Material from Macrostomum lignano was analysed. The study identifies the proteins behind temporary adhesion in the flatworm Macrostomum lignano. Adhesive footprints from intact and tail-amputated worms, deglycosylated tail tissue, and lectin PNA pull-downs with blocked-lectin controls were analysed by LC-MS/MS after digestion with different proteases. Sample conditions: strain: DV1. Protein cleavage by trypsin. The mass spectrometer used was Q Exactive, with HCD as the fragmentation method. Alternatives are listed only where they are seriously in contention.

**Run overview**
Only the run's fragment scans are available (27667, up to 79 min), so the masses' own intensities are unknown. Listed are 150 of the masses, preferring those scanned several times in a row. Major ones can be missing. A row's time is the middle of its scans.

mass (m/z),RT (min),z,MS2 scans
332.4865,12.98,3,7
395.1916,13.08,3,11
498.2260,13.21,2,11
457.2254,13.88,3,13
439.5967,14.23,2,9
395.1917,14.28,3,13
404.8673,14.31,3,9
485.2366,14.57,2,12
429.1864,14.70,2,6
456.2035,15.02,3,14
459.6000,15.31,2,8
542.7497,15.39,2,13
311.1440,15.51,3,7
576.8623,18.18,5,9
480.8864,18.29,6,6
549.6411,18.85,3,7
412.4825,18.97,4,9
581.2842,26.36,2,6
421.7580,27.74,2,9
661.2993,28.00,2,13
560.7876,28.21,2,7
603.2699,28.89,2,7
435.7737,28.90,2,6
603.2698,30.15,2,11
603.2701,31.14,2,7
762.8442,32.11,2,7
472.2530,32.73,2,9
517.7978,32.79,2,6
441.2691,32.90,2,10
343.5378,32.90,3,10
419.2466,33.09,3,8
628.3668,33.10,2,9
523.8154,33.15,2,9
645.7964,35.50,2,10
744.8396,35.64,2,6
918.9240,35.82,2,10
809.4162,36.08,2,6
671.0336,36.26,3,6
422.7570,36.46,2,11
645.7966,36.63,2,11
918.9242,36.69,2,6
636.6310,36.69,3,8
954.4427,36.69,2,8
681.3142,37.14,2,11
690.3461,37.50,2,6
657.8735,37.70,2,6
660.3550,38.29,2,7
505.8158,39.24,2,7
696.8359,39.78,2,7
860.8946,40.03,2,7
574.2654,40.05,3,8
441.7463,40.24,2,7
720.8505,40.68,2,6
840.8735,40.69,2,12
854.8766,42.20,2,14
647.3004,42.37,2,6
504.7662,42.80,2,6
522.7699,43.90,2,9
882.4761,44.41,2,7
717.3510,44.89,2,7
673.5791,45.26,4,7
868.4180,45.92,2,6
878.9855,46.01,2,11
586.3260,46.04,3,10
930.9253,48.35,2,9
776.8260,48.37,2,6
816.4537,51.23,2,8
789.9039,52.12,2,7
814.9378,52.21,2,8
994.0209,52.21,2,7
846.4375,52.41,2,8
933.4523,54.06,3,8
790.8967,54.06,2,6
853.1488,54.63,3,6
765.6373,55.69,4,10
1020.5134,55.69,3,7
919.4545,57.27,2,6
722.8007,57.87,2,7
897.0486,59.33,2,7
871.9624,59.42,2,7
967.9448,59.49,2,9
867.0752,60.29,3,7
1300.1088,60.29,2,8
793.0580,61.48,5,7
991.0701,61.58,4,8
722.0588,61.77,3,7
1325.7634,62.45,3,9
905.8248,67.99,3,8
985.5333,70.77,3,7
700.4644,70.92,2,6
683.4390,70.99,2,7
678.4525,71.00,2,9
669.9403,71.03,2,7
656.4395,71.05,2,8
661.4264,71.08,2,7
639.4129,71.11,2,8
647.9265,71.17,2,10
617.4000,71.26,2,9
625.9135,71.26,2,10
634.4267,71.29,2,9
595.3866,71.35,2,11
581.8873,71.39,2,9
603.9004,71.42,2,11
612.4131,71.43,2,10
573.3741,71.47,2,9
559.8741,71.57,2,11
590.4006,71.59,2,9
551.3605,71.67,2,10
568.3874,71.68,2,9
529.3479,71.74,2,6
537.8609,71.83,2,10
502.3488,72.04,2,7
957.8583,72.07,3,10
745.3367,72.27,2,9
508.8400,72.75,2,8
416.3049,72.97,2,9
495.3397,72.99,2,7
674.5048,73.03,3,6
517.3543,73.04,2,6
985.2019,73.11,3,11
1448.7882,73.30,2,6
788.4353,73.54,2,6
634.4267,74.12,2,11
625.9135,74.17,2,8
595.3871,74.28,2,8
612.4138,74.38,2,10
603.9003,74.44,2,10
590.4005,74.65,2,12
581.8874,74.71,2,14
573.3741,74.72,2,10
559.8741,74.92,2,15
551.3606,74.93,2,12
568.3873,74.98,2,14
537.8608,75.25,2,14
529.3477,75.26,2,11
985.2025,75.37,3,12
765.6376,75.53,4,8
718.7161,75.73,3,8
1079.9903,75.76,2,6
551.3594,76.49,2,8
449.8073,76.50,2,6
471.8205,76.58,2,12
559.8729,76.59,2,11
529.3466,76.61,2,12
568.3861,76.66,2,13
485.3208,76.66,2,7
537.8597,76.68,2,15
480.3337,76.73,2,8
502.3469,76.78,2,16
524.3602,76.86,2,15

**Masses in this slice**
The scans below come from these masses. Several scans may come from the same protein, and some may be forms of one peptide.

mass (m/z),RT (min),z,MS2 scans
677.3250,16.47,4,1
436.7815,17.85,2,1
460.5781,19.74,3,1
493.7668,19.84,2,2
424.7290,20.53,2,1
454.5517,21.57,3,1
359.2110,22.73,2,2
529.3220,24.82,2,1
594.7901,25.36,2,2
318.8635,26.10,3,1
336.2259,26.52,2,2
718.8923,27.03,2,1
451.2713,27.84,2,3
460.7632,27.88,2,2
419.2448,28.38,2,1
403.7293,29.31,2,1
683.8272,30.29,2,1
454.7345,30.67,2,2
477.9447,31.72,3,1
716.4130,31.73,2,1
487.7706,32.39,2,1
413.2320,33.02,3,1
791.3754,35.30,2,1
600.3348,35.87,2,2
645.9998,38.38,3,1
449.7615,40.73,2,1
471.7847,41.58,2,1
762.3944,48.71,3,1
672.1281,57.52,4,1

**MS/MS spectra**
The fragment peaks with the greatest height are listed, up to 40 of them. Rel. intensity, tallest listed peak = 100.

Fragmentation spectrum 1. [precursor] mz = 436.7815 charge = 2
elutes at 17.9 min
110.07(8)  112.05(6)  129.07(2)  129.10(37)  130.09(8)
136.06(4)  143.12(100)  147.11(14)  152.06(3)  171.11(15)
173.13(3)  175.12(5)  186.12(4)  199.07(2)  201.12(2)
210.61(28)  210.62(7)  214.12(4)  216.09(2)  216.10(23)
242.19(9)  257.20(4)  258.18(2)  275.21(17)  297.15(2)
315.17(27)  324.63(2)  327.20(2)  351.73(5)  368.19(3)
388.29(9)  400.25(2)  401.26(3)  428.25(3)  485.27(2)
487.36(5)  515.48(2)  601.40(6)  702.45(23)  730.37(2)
Suggested sequence: AVTNVIKK
Reliability: near certain, 99%
Protein: H15 domain-containing protein (A0A1I8G187)
Labelled peaks:
129.10	y1-H2O
130.09	y1-NH3
143.12	a2
147.11	y1
171.11	b2
173.13	int. VT-CO
186.12	int. NV-CO
201.12	int. VT
214.12	int. NV
216.10	int. TN
242.19	int. IK
257.20	y2-H2O
258.18	y2-NH3
275.21	y2
297.15	int. VTN-H2O
315.17	int. VTN
327.20	int. NVI
351.73	y6^2
368.19	b4-H2O
388.29	y3
401.26	y7^2
428.25	int. TNVI
485.27	b5
487.36	y4
601.40	y5
702.45	y6

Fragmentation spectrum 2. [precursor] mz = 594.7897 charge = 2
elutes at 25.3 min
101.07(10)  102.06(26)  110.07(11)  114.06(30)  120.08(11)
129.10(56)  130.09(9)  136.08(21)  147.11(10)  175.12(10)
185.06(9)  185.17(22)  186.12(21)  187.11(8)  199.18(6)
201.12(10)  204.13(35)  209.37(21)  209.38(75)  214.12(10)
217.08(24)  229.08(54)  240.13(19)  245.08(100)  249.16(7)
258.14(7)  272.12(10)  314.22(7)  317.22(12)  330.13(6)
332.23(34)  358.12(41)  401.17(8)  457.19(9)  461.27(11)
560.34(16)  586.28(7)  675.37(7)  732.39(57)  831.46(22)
Suggested sequence: [Acetyl]-ADEVGDVEKGK
Reliability: near certain, 99%
Protein: F-actin-capping protein subunit alpha (A0A1I8HJ05)
Labelled peaks:
102.06	immonium E
114.06	b1
129.10	y1-H2O
130.09	y1-NH3
147.11	y1
186.12	y2-H2O
187.11	y2-NH3
204.13	y2
217.08	int. DE-CO
229.08	b2
240.13	int. EK-H2O
245.08	int. DE
258.14	int. EK
272.12	int. VGD
314.22	y3-H2O
330.13	a3
332.23	y3
358.12	b3
401.17	int. DEVG
457.19	b4
461.27	y4
560.34	y5
586.28	precursor-NH3^2
675.37	y6
732.39	y7
831.46	y8

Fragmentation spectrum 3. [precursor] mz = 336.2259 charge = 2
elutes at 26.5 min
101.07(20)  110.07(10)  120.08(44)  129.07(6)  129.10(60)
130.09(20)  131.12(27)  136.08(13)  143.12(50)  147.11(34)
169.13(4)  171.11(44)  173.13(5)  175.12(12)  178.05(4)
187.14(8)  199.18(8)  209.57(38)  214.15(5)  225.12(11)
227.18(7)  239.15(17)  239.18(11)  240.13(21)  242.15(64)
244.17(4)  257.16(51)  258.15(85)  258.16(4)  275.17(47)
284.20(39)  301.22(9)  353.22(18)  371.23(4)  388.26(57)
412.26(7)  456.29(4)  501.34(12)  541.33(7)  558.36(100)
Suggested sequence: LGIAVAK
Reliability: toss-up, 55%
Protein: U3 small nucleolar RNA-associated protein 25 homolog (A0A1I8IQ85), if the peptide is right
Labelled peaks:
129.10	y1-H2O
130.09	y1-NH3
143.12	a2
147.11	y1
171.11	b2
242.15	int. GIA
284.20	b3
371.23	y4-NH3
388.26	y4
501.34	y5
541.33	y6-NH3
558.36	y6

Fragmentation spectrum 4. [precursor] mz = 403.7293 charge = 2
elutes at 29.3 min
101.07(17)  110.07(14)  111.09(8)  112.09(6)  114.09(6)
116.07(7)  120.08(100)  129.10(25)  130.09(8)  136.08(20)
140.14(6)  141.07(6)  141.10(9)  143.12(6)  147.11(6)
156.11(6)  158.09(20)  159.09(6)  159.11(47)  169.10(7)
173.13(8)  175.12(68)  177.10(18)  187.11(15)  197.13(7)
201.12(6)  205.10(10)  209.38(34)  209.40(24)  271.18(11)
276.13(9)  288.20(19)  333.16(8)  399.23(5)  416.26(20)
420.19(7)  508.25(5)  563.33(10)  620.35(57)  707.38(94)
Suggested sequence: VSGFQLR
Reliability: near certain, 99%
Protein: Uncharacterized protein (BOX15_Mlig000734g5, A0A267FM63)
Labelled peaks:
101.07	immonium Q
112.09	immonium R-NH3
120.08	immonium F
158.09	y1-NH3
159.11	a2
169.10	b2-H2O
175.12	y1
177.10	int. GF-CO
187.11	b2
205.10	int. GF
271.18	y2-NH3
276.13	int. FQ
288.20	y2
333.16	int. GFQ
399.23	y3-NH3
416.26	y3
420.19	int. SGFQ
563.33	y4
620.35	y5
707.38	y6

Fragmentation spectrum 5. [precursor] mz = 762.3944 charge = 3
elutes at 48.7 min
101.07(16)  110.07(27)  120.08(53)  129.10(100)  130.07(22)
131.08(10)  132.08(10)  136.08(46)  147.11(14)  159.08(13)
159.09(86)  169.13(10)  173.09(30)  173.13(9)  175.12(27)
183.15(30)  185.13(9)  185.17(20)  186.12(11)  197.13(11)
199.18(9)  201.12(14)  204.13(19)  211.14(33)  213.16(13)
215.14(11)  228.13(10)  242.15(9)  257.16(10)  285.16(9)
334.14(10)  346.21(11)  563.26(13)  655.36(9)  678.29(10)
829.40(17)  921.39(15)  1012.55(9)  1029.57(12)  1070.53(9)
Suggested sequence: KIDDDEIIQWANQKLEAAGK
Reliability: very likely, 90%
Protein: Uncharacterized protein (BOX15_Mlig000734g5, A0A267FM63)
Labelled peaks:
101.07	immonium Q
129.10	y1-H2O
147.11	y1
159.09	immonium W
186.12	y2-H2O
204.13	y2
257.16	y3-H2O
346.21	y4
829.40	b7
1012.55	y10-NH3
1029.57	y10
1070.53	b9

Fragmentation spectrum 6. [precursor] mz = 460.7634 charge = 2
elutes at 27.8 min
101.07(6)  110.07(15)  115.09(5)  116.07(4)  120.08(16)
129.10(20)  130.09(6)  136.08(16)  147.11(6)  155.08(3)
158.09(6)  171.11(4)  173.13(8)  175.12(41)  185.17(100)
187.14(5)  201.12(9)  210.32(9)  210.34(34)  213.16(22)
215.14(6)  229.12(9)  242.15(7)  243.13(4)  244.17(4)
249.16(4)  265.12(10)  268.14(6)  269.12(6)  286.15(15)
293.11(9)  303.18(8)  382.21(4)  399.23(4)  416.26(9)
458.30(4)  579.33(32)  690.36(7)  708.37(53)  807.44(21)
Suggested sequence: IVEYLQR
Reliability: very likely, 95%
Protein: Uncharacterized protein (BOX15_Mlig003161g10, A0A267E4Y0)
Labelled peaks:
101.07	immonium Q
136.08	immonium Y
158.09	y1-NH3
175.12	y1
185.17	a2
201.12	int. VE-CO
213.16	b2
229.12	int. VE
242.15	int. LQ
265.12	int. EY-CO
286.15	y2-NH3
293.11	int. EY
303.18	y2
399.23	y3-NH3
416.26	y3
579.33	y4
690.36	y5-H2O
708.37	y5
807.44	y6

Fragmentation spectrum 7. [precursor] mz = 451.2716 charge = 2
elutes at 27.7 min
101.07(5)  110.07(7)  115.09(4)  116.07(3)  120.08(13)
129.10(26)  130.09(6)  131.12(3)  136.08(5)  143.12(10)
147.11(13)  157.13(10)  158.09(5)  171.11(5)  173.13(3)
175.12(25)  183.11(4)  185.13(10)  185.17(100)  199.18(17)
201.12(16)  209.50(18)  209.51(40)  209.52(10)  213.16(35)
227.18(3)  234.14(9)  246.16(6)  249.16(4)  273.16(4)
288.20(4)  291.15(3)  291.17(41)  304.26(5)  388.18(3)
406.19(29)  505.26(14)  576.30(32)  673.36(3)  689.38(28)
Suggested sequence: VLIAVDGSK
Reliability: near certain, 99%
Protein: Usp domain-containing protein (A0A1I8F7I3)
Labelled peaks:
129.10	y1-H2O
130.09	y1-NH3
143.12	int. AV-CO
147.11	y1
157.13	int. IA-CO
171.11	int. AV
185.13	int. IA
185.17	a2
199.18	int. LI-CO
213.16	b2
227.18	int. LI
234.14	y2
273.16	y3-H2O
291.17	y3
388.18	y4-H2O
406.19	y4
505.26	y5
576.30	y6
689.38	y7

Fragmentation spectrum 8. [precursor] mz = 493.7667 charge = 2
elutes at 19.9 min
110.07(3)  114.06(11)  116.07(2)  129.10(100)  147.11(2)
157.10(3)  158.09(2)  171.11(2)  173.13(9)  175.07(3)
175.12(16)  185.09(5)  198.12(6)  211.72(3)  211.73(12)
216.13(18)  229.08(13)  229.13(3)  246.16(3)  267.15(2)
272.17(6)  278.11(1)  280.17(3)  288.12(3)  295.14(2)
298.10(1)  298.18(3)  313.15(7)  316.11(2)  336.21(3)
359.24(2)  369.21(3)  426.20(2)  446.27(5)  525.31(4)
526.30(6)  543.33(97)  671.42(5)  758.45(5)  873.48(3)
Suggested sequence: [Acetyl]-ADSKPSIAR
Reliability: near certain, 99%
Protein: H15 domain-containing protein (A0A1I8G187)
Labelled peaks:
114.06	b1
157.10	int. PS-CO
158.09	y1-NH3
175.12	y1
185.09	int. PS
198.12	int. SK-H2O
216.13	int. SK
229.08	b2
229.13	y2-NH3
246.16	y2
272.17	y5^2
280.17	int. PSI-H2O
288.12	a3
298.10	b3-H2O
298.18	int. PSI
316.11	b3
336.21	y6^2
359.24	y3
369.21	int. PSIA
426.20	b4-H2O
446.27	y4
525.31	y5-H2O
526.30	y5-NH3
543.33	y5
671.42	y6
758.45	y7
873.48	y8

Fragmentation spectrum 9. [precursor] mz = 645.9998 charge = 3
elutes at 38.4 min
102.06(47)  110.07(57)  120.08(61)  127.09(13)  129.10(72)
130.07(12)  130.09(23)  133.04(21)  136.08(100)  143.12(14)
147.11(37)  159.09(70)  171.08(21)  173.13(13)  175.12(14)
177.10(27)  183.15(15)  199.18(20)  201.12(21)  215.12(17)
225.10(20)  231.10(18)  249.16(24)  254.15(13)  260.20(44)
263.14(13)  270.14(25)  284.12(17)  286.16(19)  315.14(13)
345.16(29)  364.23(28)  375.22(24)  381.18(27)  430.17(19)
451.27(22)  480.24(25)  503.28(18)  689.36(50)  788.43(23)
Suggested sequence: LLHSPPGESTEVWQDLK
Reliability: near certain, 99%
Protein: F-actin-capping protein subunit alpha (A0A1I8HJ05)
Labelled peaks:
102.06	immonium E
110.07	immonium H
129.10	y1-H2O
130.09	y1-NH3
147.11	y1
159.09	immonium W
199.18	a2
260.20	y2
284.12	int. PGE
364.23	b3
375.22	y3
381.18	int. PPGE
430.17	int. WQD
451.27	b4
503.28	y4
689.36	y5
788.43	y6

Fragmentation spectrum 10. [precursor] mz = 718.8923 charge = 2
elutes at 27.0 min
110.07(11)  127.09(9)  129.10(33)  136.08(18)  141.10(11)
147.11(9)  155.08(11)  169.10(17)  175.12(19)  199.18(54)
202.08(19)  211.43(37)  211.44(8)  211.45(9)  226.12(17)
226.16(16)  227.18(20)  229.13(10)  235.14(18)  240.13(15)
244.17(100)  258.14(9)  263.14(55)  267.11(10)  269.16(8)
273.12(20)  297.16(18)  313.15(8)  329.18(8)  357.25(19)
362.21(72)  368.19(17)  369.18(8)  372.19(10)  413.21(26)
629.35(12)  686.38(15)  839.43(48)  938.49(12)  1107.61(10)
Suggested sequence: LINSAVPDTIHEK
Reliability: very likely, 90%
Protein: Uncharacterized protein (BOX15_Mlig000734g5, A0A267FM63)
Labelled peaks:
110.07	immonium H
129.10	y1-H2O
147.11	y1
199.18	a2
227.18	b2
258.14	y2-H2O
273.12	int. NSA
372.19	int. NSAV
413.21	y3
839.43	y7
938.49	y8

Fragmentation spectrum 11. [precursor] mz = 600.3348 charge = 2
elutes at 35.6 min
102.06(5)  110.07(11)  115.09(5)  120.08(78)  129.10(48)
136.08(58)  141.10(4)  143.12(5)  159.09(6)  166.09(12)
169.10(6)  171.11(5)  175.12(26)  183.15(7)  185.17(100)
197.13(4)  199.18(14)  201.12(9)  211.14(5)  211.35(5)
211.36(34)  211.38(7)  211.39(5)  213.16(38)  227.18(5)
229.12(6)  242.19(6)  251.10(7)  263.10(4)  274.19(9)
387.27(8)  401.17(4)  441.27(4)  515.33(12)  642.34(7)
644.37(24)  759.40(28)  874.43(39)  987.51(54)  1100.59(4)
Suggested sequence: VLLDDEQIVR
Reliability: near certain, 99%
Protein: F-actin-capping protein subunit alpha (A0A1I8HJ05)
Labelled peaks:
102.06	immonium E
175.12	y1
185.17	a2
199.18	int. LL-CO
201.12	int. LD-CO
213.16	b2
227.18	int. LL
229.12	int. LD
274.19	y2
387.27	y3
441.27	b4
515.33	y4
644.37	y5
759.40	y6
874.43	y7
987.51	y8
1100.59	y9

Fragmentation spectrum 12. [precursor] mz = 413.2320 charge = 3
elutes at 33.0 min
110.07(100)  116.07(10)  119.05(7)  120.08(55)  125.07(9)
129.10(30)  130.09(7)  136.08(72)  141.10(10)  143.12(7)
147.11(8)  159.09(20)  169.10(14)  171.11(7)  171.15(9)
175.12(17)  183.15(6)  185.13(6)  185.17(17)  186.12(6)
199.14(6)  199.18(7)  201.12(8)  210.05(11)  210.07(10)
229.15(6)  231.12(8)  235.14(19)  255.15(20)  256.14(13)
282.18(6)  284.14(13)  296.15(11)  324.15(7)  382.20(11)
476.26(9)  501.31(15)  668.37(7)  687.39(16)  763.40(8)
Suggested sequence: YVVLPKDFEK
Reliability: long shot, 30%
Protein: Uncharacterized protein (BOX15_Mlig012618g1, A0A267G7Z6), if the peptide is right
Labelled peaks:
120.08	immonium F
129.10	y1-H2O
130.09	y1-NH3
136.08	immonium Y
147.11	y1
235.14	a2
382.20	y6^2
763.40	y6

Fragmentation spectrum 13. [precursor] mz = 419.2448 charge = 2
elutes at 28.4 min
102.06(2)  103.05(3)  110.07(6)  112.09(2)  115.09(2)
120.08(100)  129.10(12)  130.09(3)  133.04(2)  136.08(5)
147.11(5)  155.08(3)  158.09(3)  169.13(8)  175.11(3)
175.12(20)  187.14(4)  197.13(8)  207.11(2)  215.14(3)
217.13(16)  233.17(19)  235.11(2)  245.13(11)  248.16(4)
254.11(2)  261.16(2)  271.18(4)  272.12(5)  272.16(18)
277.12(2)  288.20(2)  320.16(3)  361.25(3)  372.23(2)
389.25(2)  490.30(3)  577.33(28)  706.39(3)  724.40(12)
Suggested sequence: IFSTTIR
Reliability: near certain, 99%
Protein: Uncharacterized protein (BOX15_Mlig003161g10, A0A267E4Y0)
Labelled peaks:
112.09	immonium R-NH3
120.08	immonium F
158.09	y1-NH3
175.12	y1
187.14	int. TI-CO
197.13	int. TI-H2O
207.11	int. FS-CO
215.14	int. TI
233.17	a2
235.11	int. FS
261.16	b2
271.18	y2-NH3
288.20	y2
372.23	y3-NH3
389.25	y3
490.30	y4
577.33	y5
706.39	y6-H2O
724.40	y6

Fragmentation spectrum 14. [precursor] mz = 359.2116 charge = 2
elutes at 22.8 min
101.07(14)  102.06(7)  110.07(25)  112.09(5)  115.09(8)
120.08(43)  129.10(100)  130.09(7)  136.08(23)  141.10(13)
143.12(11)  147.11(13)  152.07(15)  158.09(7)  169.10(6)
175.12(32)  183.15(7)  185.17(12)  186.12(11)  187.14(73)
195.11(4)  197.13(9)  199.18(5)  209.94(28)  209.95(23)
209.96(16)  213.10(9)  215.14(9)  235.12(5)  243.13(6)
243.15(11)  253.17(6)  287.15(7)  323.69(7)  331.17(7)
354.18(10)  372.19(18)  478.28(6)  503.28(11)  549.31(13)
Suggested sequence: unassigned

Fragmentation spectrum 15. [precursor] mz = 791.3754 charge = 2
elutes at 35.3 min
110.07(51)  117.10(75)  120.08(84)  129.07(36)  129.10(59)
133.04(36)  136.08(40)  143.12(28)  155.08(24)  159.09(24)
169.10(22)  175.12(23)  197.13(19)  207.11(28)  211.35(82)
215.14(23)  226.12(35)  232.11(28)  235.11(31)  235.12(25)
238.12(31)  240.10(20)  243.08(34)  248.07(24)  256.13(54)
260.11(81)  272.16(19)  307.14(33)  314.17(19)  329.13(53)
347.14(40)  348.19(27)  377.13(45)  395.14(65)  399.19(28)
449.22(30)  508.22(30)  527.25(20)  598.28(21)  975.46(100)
Suggested sequence: VC[Carbamidomethyl]SFLPTAEQAAC[Carbamidomethyl]K
Reliability: very likely, 90%
Protein: Saposin B-type domain-containing protein (A0A1I8GSE6)
Labelled peaks:
120.08	immonium F
129.10	y1-H2O
133.04	immonium C(cam)
232.11	a2
260.11	b2
307.14	y2
329.13	b3-H2O
347.14	b3
348.19	int. SFL
377.13	int. C[Carbamidomethyl]SF-H2O
395.14	int. C[Carbamidomethyl]SF
399.19	int. PTAE
449.22	y4
508.22	int. C[Carbamidomethyl]SFL
527.25	int. PTAEQ
598.28	int. PTAEQA
975.46	y9

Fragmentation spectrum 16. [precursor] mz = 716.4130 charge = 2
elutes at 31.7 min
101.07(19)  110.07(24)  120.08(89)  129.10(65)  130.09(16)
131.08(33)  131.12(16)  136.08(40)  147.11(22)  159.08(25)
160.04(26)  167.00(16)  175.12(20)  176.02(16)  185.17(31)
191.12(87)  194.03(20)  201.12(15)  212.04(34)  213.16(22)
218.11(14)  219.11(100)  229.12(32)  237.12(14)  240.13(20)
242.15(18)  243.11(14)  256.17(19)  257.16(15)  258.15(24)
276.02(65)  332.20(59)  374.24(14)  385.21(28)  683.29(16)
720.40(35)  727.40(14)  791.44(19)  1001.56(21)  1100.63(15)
Suggested sequence: AFLVEEQKIVQK
Reliability: very likely, 90%
Protein: Large ribosomal subunit protein eL34 (A0A1I8HWV5)
Labelled peaks:
101.07	immonium Q
120.08	immonium F
129.10	y1-H2O
130.09	y1-NH3
147.11	y1
191.12	a2
219.11	b2
257.16	y2-H2O
258.15	y2-NH3
332.20	b3
374.24	y3
1001.56	y8
1100.63	y9

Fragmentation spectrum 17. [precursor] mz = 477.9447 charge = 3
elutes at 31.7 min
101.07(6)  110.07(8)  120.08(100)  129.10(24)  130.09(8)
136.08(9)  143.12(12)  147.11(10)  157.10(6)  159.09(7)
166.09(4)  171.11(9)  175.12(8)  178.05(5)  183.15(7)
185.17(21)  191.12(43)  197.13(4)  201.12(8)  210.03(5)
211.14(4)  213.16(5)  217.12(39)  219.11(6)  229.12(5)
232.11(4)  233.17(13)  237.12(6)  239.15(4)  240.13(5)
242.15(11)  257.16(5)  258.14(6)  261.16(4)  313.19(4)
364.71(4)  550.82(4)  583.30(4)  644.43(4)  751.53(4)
Suggested sequence: AFLVEEQKIVQK
Reliability: very likely, 90%
Protein: Large ribosomal subunit protein eL34 (A0A1I8HWV5)
Labelled peaks:
101.07	immonium Q
120.08	immonium F
129.10	y1-H2O
130.09	y1-NH3
147.11	y1
191.12	a2
219.11	b2
257.16	y2-H2O
258.14	y2-NH3
550.82	y9^2

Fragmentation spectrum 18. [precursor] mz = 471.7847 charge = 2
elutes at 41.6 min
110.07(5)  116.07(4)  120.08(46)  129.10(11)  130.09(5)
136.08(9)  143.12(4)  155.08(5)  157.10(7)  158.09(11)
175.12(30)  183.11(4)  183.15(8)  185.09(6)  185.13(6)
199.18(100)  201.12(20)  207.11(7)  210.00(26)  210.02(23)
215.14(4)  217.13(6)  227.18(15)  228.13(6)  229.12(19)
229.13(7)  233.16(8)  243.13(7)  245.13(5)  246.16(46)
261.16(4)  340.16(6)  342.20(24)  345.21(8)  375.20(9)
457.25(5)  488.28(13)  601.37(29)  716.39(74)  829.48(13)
Suggested sequence: IIDLLEAR
Reliability: near certain, 99%
Protein: Uncharacterized protein (BOX15_Mlig005866g2, A0A267GCL4)
Labelled peaks:
158.09	y1-NH3
175.12	y1
199.18	a2
201.12	int. ID-CO
215.14	int. LE-CO
227.18	b2
229.12	int. ID
229.13	y2-NH3
243.13	int. LE
246.16	y2
342.20	b3
375.20	y3
488.28	y4
601.37	y5
716.39	y6
829.48	y7

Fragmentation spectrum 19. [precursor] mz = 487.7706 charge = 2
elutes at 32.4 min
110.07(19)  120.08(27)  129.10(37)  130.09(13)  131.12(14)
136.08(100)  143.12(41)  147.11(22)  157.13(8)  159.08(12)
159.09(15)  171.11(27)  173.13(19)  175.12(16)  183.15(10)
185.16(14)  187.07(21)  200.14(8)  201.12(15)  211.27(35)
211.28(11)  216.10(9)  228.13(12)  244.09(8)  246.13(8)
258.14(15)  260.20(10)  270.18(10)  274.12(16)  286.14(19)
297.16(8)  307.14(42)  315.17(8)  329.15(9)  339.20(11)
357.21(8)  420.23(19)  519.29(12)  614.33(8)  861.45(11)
Suggested sequence: LGDGLVLC[Carbamidomethyl]K
Reliability: near certain, 99%
Protein: Uncharacterized protein (BOX15_Mlig000734g5, A0A267FM63)
Labelled peaks:
129.10	y1-H2O
130.09	y1-NH3
143.12	a2
147.11	y1
171.11	b2
258.14	a3
270.18	int. GLV
286.14	b3
307.14	y2
420.23	y3
519.29	y4
861.45	y8

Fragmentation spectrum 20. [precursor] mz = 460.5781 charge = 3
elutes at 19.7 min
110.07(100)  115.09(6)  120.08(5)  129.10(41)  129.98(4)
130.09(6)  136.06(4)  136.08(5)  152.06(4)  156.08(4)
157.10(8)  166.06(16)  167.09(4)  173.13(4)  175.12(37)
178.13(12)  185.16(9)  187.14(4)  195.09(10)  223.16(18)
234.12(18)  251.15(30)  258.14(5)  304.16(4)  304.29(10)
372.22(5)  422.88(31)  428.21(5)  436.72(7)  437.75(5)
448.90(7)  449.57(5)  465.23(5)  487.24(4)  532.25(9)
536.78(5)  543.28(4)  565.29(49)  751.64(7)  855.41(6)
Suggested sequence: LHGVTPSRPMER
Reliability: near certain, 99%
Protein: Large ribosomal subunit protein eL34 (A0A1I8HWV5)
Labelled peaks:
110.07	immonium H
129.10	int. GV-CO
157.10	int. GV
167.09	int. HG-CO
175.12	y1
195.09	int. HG
223.16	a2
251.15	b2
258.14	int. GVT
304.16	y2
422.88	y11^3
428.21	y7-NH3^2
436.72	y7^2
532.25	y4
536.78	y9^2
565.29	y10^2
855.41	y7-NH3

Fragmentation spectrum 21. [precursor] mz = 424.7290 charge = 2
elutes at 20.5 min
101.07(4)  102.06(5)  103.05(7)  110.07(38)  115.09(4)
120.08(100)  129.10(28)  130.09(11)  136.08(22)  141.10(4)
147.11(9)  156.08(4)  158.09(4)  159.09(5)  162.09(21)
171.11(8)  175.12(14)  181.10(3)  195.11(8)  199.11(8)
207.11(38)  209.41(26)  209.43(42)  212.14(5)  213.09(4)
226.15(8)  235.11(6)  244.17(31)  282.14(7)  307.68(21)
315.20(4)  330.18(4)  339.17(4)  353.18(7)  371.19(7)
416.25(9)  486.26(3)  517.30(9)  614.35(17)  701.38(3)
Suggested sequence: FSPTTAPK
Reliability: near certain, 99%
Protein: Glutathione peroxidase (A0A1I8I0I2)
Labelled peaks:
120.08	immonium F
129.10	y1-H2O
130.09	y1-NH3
147.11	y1
171.11	int. PT-CO
181.10	int. PT-H2O
199.11	int. PT
207.11	a2
226.15	y2-H2O
235.11	b2
244.17	y2
307.68	y6^2
315.20	y3
371.19	int. PTTA
416.25	y4
517.30	y5
614.35	y6
701.38	y7

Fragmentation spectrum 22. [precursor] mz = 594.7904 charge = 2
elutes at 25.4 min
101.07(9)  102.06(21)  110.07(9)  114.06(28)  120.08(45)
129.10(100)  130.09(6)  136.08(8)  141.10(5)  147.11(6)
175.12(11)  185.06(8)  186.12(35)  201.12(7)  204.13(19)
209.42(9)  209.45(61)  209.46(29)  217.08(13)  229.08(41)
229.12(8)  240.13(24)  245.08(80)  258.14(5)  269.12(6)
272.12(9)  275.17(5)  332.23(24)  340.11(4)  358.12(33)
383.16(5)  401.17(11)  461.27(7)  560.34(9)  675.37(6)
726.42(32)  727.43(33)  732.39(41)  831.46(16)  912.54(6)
Same precursor as scan 2 and at about the same time. Shared peaks include that scan's y1, y2, y3, y4, y5, y6, y7 and y8.
Suggested sequence: [Acetyl]-ADEVGDVEKGK
Reliability: near certain, 99%
Protein: F-actin-capping protein subunit alpha (A0A1I8HJ05)
Labelled peaks:
102.06	immonium E
114.06	b1
129.10	y1-H2O
130.09	y1-NH3
147.11	y1
186.12	y2-H2O
204.13	y2
229.08	b2
272.12	int. VGD
332.23	y3
340.11	b3-H2O
358.12	b3
401.17	int. DEVG
461.27	y4
560.34	y5
675.37	y6
732.39	y7
831.46	y8

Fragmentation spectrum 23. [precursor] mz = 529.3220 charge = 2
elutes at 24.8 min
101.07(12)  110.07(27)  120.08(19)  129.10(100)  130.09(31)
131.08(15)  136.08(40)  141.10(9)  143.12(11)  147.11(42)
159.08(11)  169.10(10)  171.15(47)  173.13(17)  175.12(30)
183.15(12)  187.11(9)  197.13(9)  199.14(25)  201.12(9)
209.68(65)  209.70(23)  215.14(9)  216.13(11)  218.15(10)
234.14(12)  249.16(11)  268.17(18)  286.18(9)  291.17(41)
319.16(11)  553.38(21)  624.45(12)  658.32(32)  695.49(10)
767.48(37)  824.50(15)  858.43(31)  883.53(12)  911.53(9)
Compared with scan 7, this peptide measures about 156.10 Da heavier. The peaks in common include that scan's y1, y2 and y3.
Suggested sequence: RVLIAVDGSK
Reliability: very likely, 90%
Protein: Usp domain-containing protein (A0A1I8F7I3)
Labelled peaks:
129.10	y1-H2O
130.09	y1-NH3
147.11	y1
216.13	y2-H2O
234.14	y2
291.17	y3
553.38	b5
767.48	b7
824.50	b8
883.53	y9-H2O
911.53	b9

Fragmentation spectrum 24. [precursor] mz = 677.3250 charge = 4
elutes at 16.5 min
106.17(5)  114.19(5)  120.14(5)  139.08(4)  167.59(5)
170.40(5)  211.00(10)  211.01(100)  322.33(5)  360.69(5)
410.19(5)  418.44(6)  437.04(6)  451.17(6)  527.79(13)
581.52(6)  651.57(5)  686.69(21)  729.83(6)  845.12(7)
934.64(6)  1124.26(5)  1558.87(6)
Suggested sequence: unassigned

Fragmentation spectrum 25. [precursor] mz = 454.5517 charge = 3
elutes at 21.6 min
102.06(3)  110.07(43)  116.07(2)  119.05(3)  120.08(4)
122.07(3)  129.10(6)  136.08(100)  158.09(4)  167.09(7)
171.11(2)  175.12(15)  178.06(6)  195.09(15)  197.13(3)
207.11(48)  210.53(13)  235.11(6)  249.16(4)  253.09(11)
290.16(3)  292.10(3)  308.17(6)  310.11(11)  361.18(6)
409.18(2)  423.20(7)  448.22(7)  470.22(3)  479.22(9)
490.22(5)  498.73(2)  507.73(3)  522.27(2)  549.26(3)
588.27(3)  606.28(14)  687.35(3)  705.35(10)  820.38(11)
Suggested sequence: AYLGHDVGTSGER
Reliability: near certain, 99%
Protein: H15 domain-containing protein (A0A1I8G187)
Labelled peaks:
102.06	immonium E
110.07	immonium H
136.08	immonium Y
158.09	y1-NH3
167.09	int. GH-CO
171.11	int. LG
175.12	y1
195.09	int. GH
207.11	a2
235.11	b2
253.09	int. HD
308.17	int. LGH
310.11	int. GHD
361.18	y3
409.18	int. GHDV
423.20	int. LGHD
448.22	y4
470.22	y9-H2O^2
479.22	y9^2
498.73	y10-H2O^2
507.73	y10^2
549.26	y5
588.27	y6-H2O
606.28	y6
687.35	y7-H2O
705.35	y7
820.38	y8

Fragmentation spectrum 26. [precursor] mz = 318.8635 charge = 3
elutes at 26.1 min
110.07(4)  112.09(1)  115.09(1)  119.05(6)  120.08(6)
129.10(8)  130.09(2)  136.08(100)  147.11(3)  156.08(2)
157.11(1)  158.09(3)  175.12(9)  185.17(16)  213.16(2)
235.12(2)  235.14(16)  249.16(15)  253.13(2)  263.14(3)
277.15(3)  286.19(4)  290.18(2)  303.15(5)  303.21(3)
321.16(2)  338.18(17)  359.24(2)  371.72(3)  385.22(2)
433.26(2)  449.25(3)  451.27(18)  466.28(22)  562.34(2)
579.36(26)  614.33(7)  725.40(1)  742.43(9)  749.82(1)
Suggested sequence: LVYLYRK
Reliability: near certain, 99%
Protein: Large ribosomal subunit protein eL34 (A0A1I8HWV5)
Labelled peaks:
112.09	immonium R-NH3
129.10	y1-H2O
130.09	y1-NH3
136.08	immonium Y
147.11	y1
185.17	a2
213.16	b2
235.14	int. VY-CO
249.16	int. YL-CO
263.14	int. VY
277.15	int. YL
286.19	y2-NH3
290.18	y4^2
303.21	y2
371.72	y5^2
433.26	int. LYR
449.25	y3-NH3
466.28	y3
562.34	y4-NH3
579.36	y4
725.40	y5-NH3
742.43	y5

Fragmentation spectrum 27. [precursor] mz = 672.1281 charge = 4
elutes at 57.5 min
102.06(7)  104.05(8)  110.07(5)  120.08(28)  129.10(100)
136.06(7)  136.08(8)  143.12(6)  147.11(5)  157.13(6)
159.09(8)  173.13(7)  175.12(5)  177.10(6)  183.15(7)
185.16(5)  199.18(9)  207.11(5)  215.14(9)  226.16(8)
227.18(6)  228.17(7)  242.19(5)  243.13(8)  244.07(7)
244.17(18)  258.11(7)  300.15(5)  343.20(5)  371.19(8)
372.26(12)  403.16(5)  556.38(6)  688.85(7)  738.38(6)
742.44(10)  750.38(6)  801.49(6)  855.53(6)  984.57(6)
Suggested sequence: VKSFKDPSLADGMVILELADAIKPK
Reliability: very likely, 90%
Protein: Uncharacterized protein (BOX15_Mlig000734g5, A0A267FM63)
Labelled peaks:
102.06	immonium E
104.05	immonium M
120.08	immonium F
129.10	y1-H2O
147.11	y1
226.16	y2-H2O
228.17	b2
244.17	y2
258.11	int. ADA
300.15	int. LAD
371.19	int. LADA
372.26	y3
403.16	int. DGMV
556.38	y5
688.85	b13^2
738.38	b14^2
742.44	y7
855.53	y8
984.57	y9

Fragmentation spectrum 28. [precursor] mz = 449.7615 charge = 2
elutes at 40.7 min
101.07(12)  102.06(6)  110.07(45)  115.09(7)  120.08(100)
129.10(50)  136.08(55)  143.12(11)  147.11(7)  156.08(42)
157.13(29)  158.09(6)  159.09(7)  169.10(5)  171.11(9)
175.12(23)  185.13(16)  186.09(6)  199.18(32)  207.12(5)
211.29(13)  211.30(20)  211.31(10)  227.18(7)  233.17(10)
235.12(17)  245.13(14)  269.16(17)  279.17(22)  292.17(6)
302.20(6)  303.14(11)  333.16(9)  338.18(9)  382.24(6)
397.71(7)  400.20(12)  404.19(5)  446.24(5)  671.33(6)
Suggested sequence: IAANFLLH
Reliability: toss-up, 50%
Protein: F-actin-capping protein subunit alpha (A0A1I8HJ05), if the peptide is right
Labelled peaks:
110.07	immonium H
120.08	immonium F
156.08	y1
157.13	a2
185.13	b2
269.16	y2
333.16	int. ANF
382.24	y3
404.19	int. AANF
446.24	int. ANFL

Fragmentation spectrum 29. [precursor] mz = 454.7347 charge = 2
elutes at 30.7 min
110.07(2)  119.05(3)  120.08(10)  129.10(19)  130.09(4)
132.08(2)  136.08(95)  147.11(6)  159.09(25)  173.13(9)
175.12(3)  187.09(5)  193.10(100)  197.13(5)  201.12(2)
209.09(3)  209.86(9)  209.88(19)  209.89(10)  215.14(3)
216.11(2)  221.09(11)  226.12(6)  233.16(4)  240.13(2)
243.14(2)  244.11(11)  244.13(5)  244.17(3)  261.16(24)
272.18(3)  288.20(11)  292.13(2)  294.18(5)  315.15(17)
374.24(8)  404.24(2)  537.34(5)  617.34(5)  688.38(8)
Suggested sequence: GYAGWINK
Reliability: near certain, 99%
Protein: Uncharacterized protein (BOX15_Mlig000734g5, A0A267FM63)
Labelled peaks:
129.10	y1-H2O
130.09	y1-NH3
136.08	immonium Y
147.11	y1
159.09	immonium W
193.10	a2
216.11	int. GW-CO
221.09	b2
243.14	y2-H2O
244.11	int. GW
244.13	y2-NH3
261.16	y2
292.13	b3
315.15	int. AGW
374.24	y3
617.34	y5
688.38	y6

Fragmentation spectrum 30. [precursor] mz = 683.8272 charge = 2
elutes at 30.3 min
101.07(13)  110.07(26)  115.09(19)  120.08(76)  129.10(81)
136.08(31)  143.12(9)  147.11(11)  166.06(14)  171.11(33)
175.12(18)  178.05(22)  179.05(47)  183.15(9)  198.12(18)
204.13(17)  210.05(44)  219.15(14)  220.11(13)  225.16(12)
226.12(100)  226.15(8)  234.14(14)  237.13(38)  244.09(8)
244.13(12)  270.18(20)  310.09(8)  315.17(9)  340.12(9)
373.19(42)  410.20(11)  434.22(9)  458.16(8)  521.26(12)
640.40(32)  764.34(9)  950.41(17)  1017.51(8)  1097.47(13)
Suggested sequence: IGVFGENESTEGK
Reliability: near certain, 99%
Protein: Uncharacterized protein (BOX15_Mlig003161g10, A0A267E4Y0)
Labelled peaks:
120.08	immonium F
129.10	y1-H2O
143.12	a2
147.11	y1
171.11	b2
204.13	y2
270.18	b3
315.17	y3-H2O
434.22	y4
521.26	y5
764.34	y7
950.41	y9
1097.47	y10

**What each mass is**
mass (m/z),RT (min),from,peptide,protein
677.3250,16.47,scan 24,not assigned,-
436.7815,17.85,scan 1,AVTNVIKK,H15 domain-containing protein (A0A1I8G187)
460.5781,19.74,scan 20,LHGVTPSRPMER,Large ribosomal subunit protein eL34 (A0A1I8HWV5)
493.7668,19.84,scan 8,[Acetyl]-ADSKPSIAR,H15 domain-containing protein (A0A1I8G187)
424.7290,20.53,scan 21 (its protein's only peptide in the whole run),FSPTTAPK,Glutathione peroxidase (A0A1I8I0I2) (rests on one peptide)
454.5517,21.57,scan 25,AYLGHDVGTSGER,H15 domain-containing protein (A0A1I8G187)
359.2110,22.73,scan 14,not assigned,-
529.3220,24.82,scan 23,RVLIAVDGSK,Usp domain-containing protein (A0A1I8F7I3)
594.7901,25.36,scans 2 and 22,[Acetyl]-ADEVGDVEKGK,F-actin-capping protein subunit alpha (A0A1I8HJ05)
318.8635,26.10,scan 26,LVYLYRK,Large ribosomal subunit protein eL34 (A0A1I8HWV5)
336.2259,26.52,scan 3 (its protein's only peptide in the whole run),LGIAVAK (uncertain),"U3 small nucleolar RNA-associated protein 25 homolog (A0A1I8IQ85), if the peptide is right (rests on one peptide)"
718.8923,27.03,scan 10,LINSAVPDTIHEK,Uncharacterized protein (A0A267FM63)
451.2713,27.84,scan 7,VLIAVDGSK,Usp domain-containing protein (A0A1I8F7I3)
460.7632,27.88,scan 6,IVEYLQR,Uncharacterized protein (A0A267E4Y0)
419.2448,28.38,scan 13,IFSTTIR,Uncharacterized protein (A0A267E4Y0)
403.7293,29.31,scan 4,VSGFQLR,Uncharacterized protein (A0A267FM63)
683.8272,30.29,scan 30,IGVFGENESTEGK,Uncharacterized protein (A0A267E4Y0)
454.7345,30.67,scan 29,GYAGWINK,Uncharacterized protein (A0A267FM63)
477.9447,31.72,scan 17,AFLVEEQKIVQK,Large ribosomal subunit protein eL34 (A0A1I8HWV5)
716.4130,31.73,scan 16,AFLVEEQKIVQK,Large ribosomal subunit protein eL34 (A0A1I8HWV5)
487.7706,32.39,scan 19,LGDGLVLC[Carbamidomethyl]K,Uncharacterized protein (A0A267FM63)
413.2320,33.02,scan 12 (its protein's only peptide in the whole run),YVVLPKDFEK (only a guess),"Uncharacterized protein (A0A267G7Z6), if the peptide is right (rests on one peptide)"
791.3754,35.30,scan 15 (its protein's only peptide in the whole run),VC[Carbamidomethyl]SFLPTAEQAAC[Carbamidomethyl]K,Saposin B-type domain-containing protein (A0A1I8GSE6) (rests on one peptide)
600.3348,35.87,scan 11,VLLDDEQIVR,F-actin-capping protein subunit alpha (A0A1I8HJ05)
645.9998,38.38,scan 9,LLHSPPGESTEVWQDLK,F-actin-capping protein subunit alpha (A0A1I8HJ05)
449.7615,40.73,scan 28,IAANFLLH (uncertain),"F-actin-capping protein subunit alpha (A0A1I8HJ05), if the peptide is right"
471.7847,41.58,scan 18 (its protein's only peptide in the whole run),IIDLLEAR,Uncharacterized protein (A0A267GCL4) (rests on one peptide)
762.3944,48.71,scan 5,KIDDDEIIQWANQKLEAAGK,Uncharacterized protein (A0A267FM63)
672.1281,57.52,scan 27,VKSFKDPSLADGMVILELADAIKPK,Uncharacterized protein (A0A267FM63)

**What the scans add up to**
- Scans 1, 8 and 25: 3 peptides of H15 domain-containing protein (A0A1I8G187). These scans cover residues 2-10, 37-44 and 62-74 of its 113 residues.
- Scans 2, 9, 11 and 22: 3 peptides of F-actin-capping protein subunit alpha (A0A1I8HJ05). These scans cover residues 2-12 and 18-44 of its 295 residues. Scan 28 may belong here too.
- Scans 4, 5, 10, 19, 27 and 29: 6 peptides of Uncharacterized protein (BOX15_Mlig000734g5, A0A267FM63). These scans cover residues 51-57, 129-136, 161-182, 525-544 and 548-572 of its 637 residues.
- Scans 6, 13 and 30: 3 peptides of Uncharacterized protein (BOX15_Mlig003161g10, A0A267E4Y0). These scans cover residues 169-175, 639-651 and 687-693 of its 1020 residues.
- Scans 7 and 23: 2 peptides of Usp domain-containing protein (A0A1I8F7I3). These scans cover residues 43-52 of its 192 residues.
- Scans 16, 17, 20 and 26: 3 peptides of Large ribosomal subunit protein eL34 (A0A1I8HWV5). These scans cover residues 31-37, 52-63 and 93-104 of its 114 residues.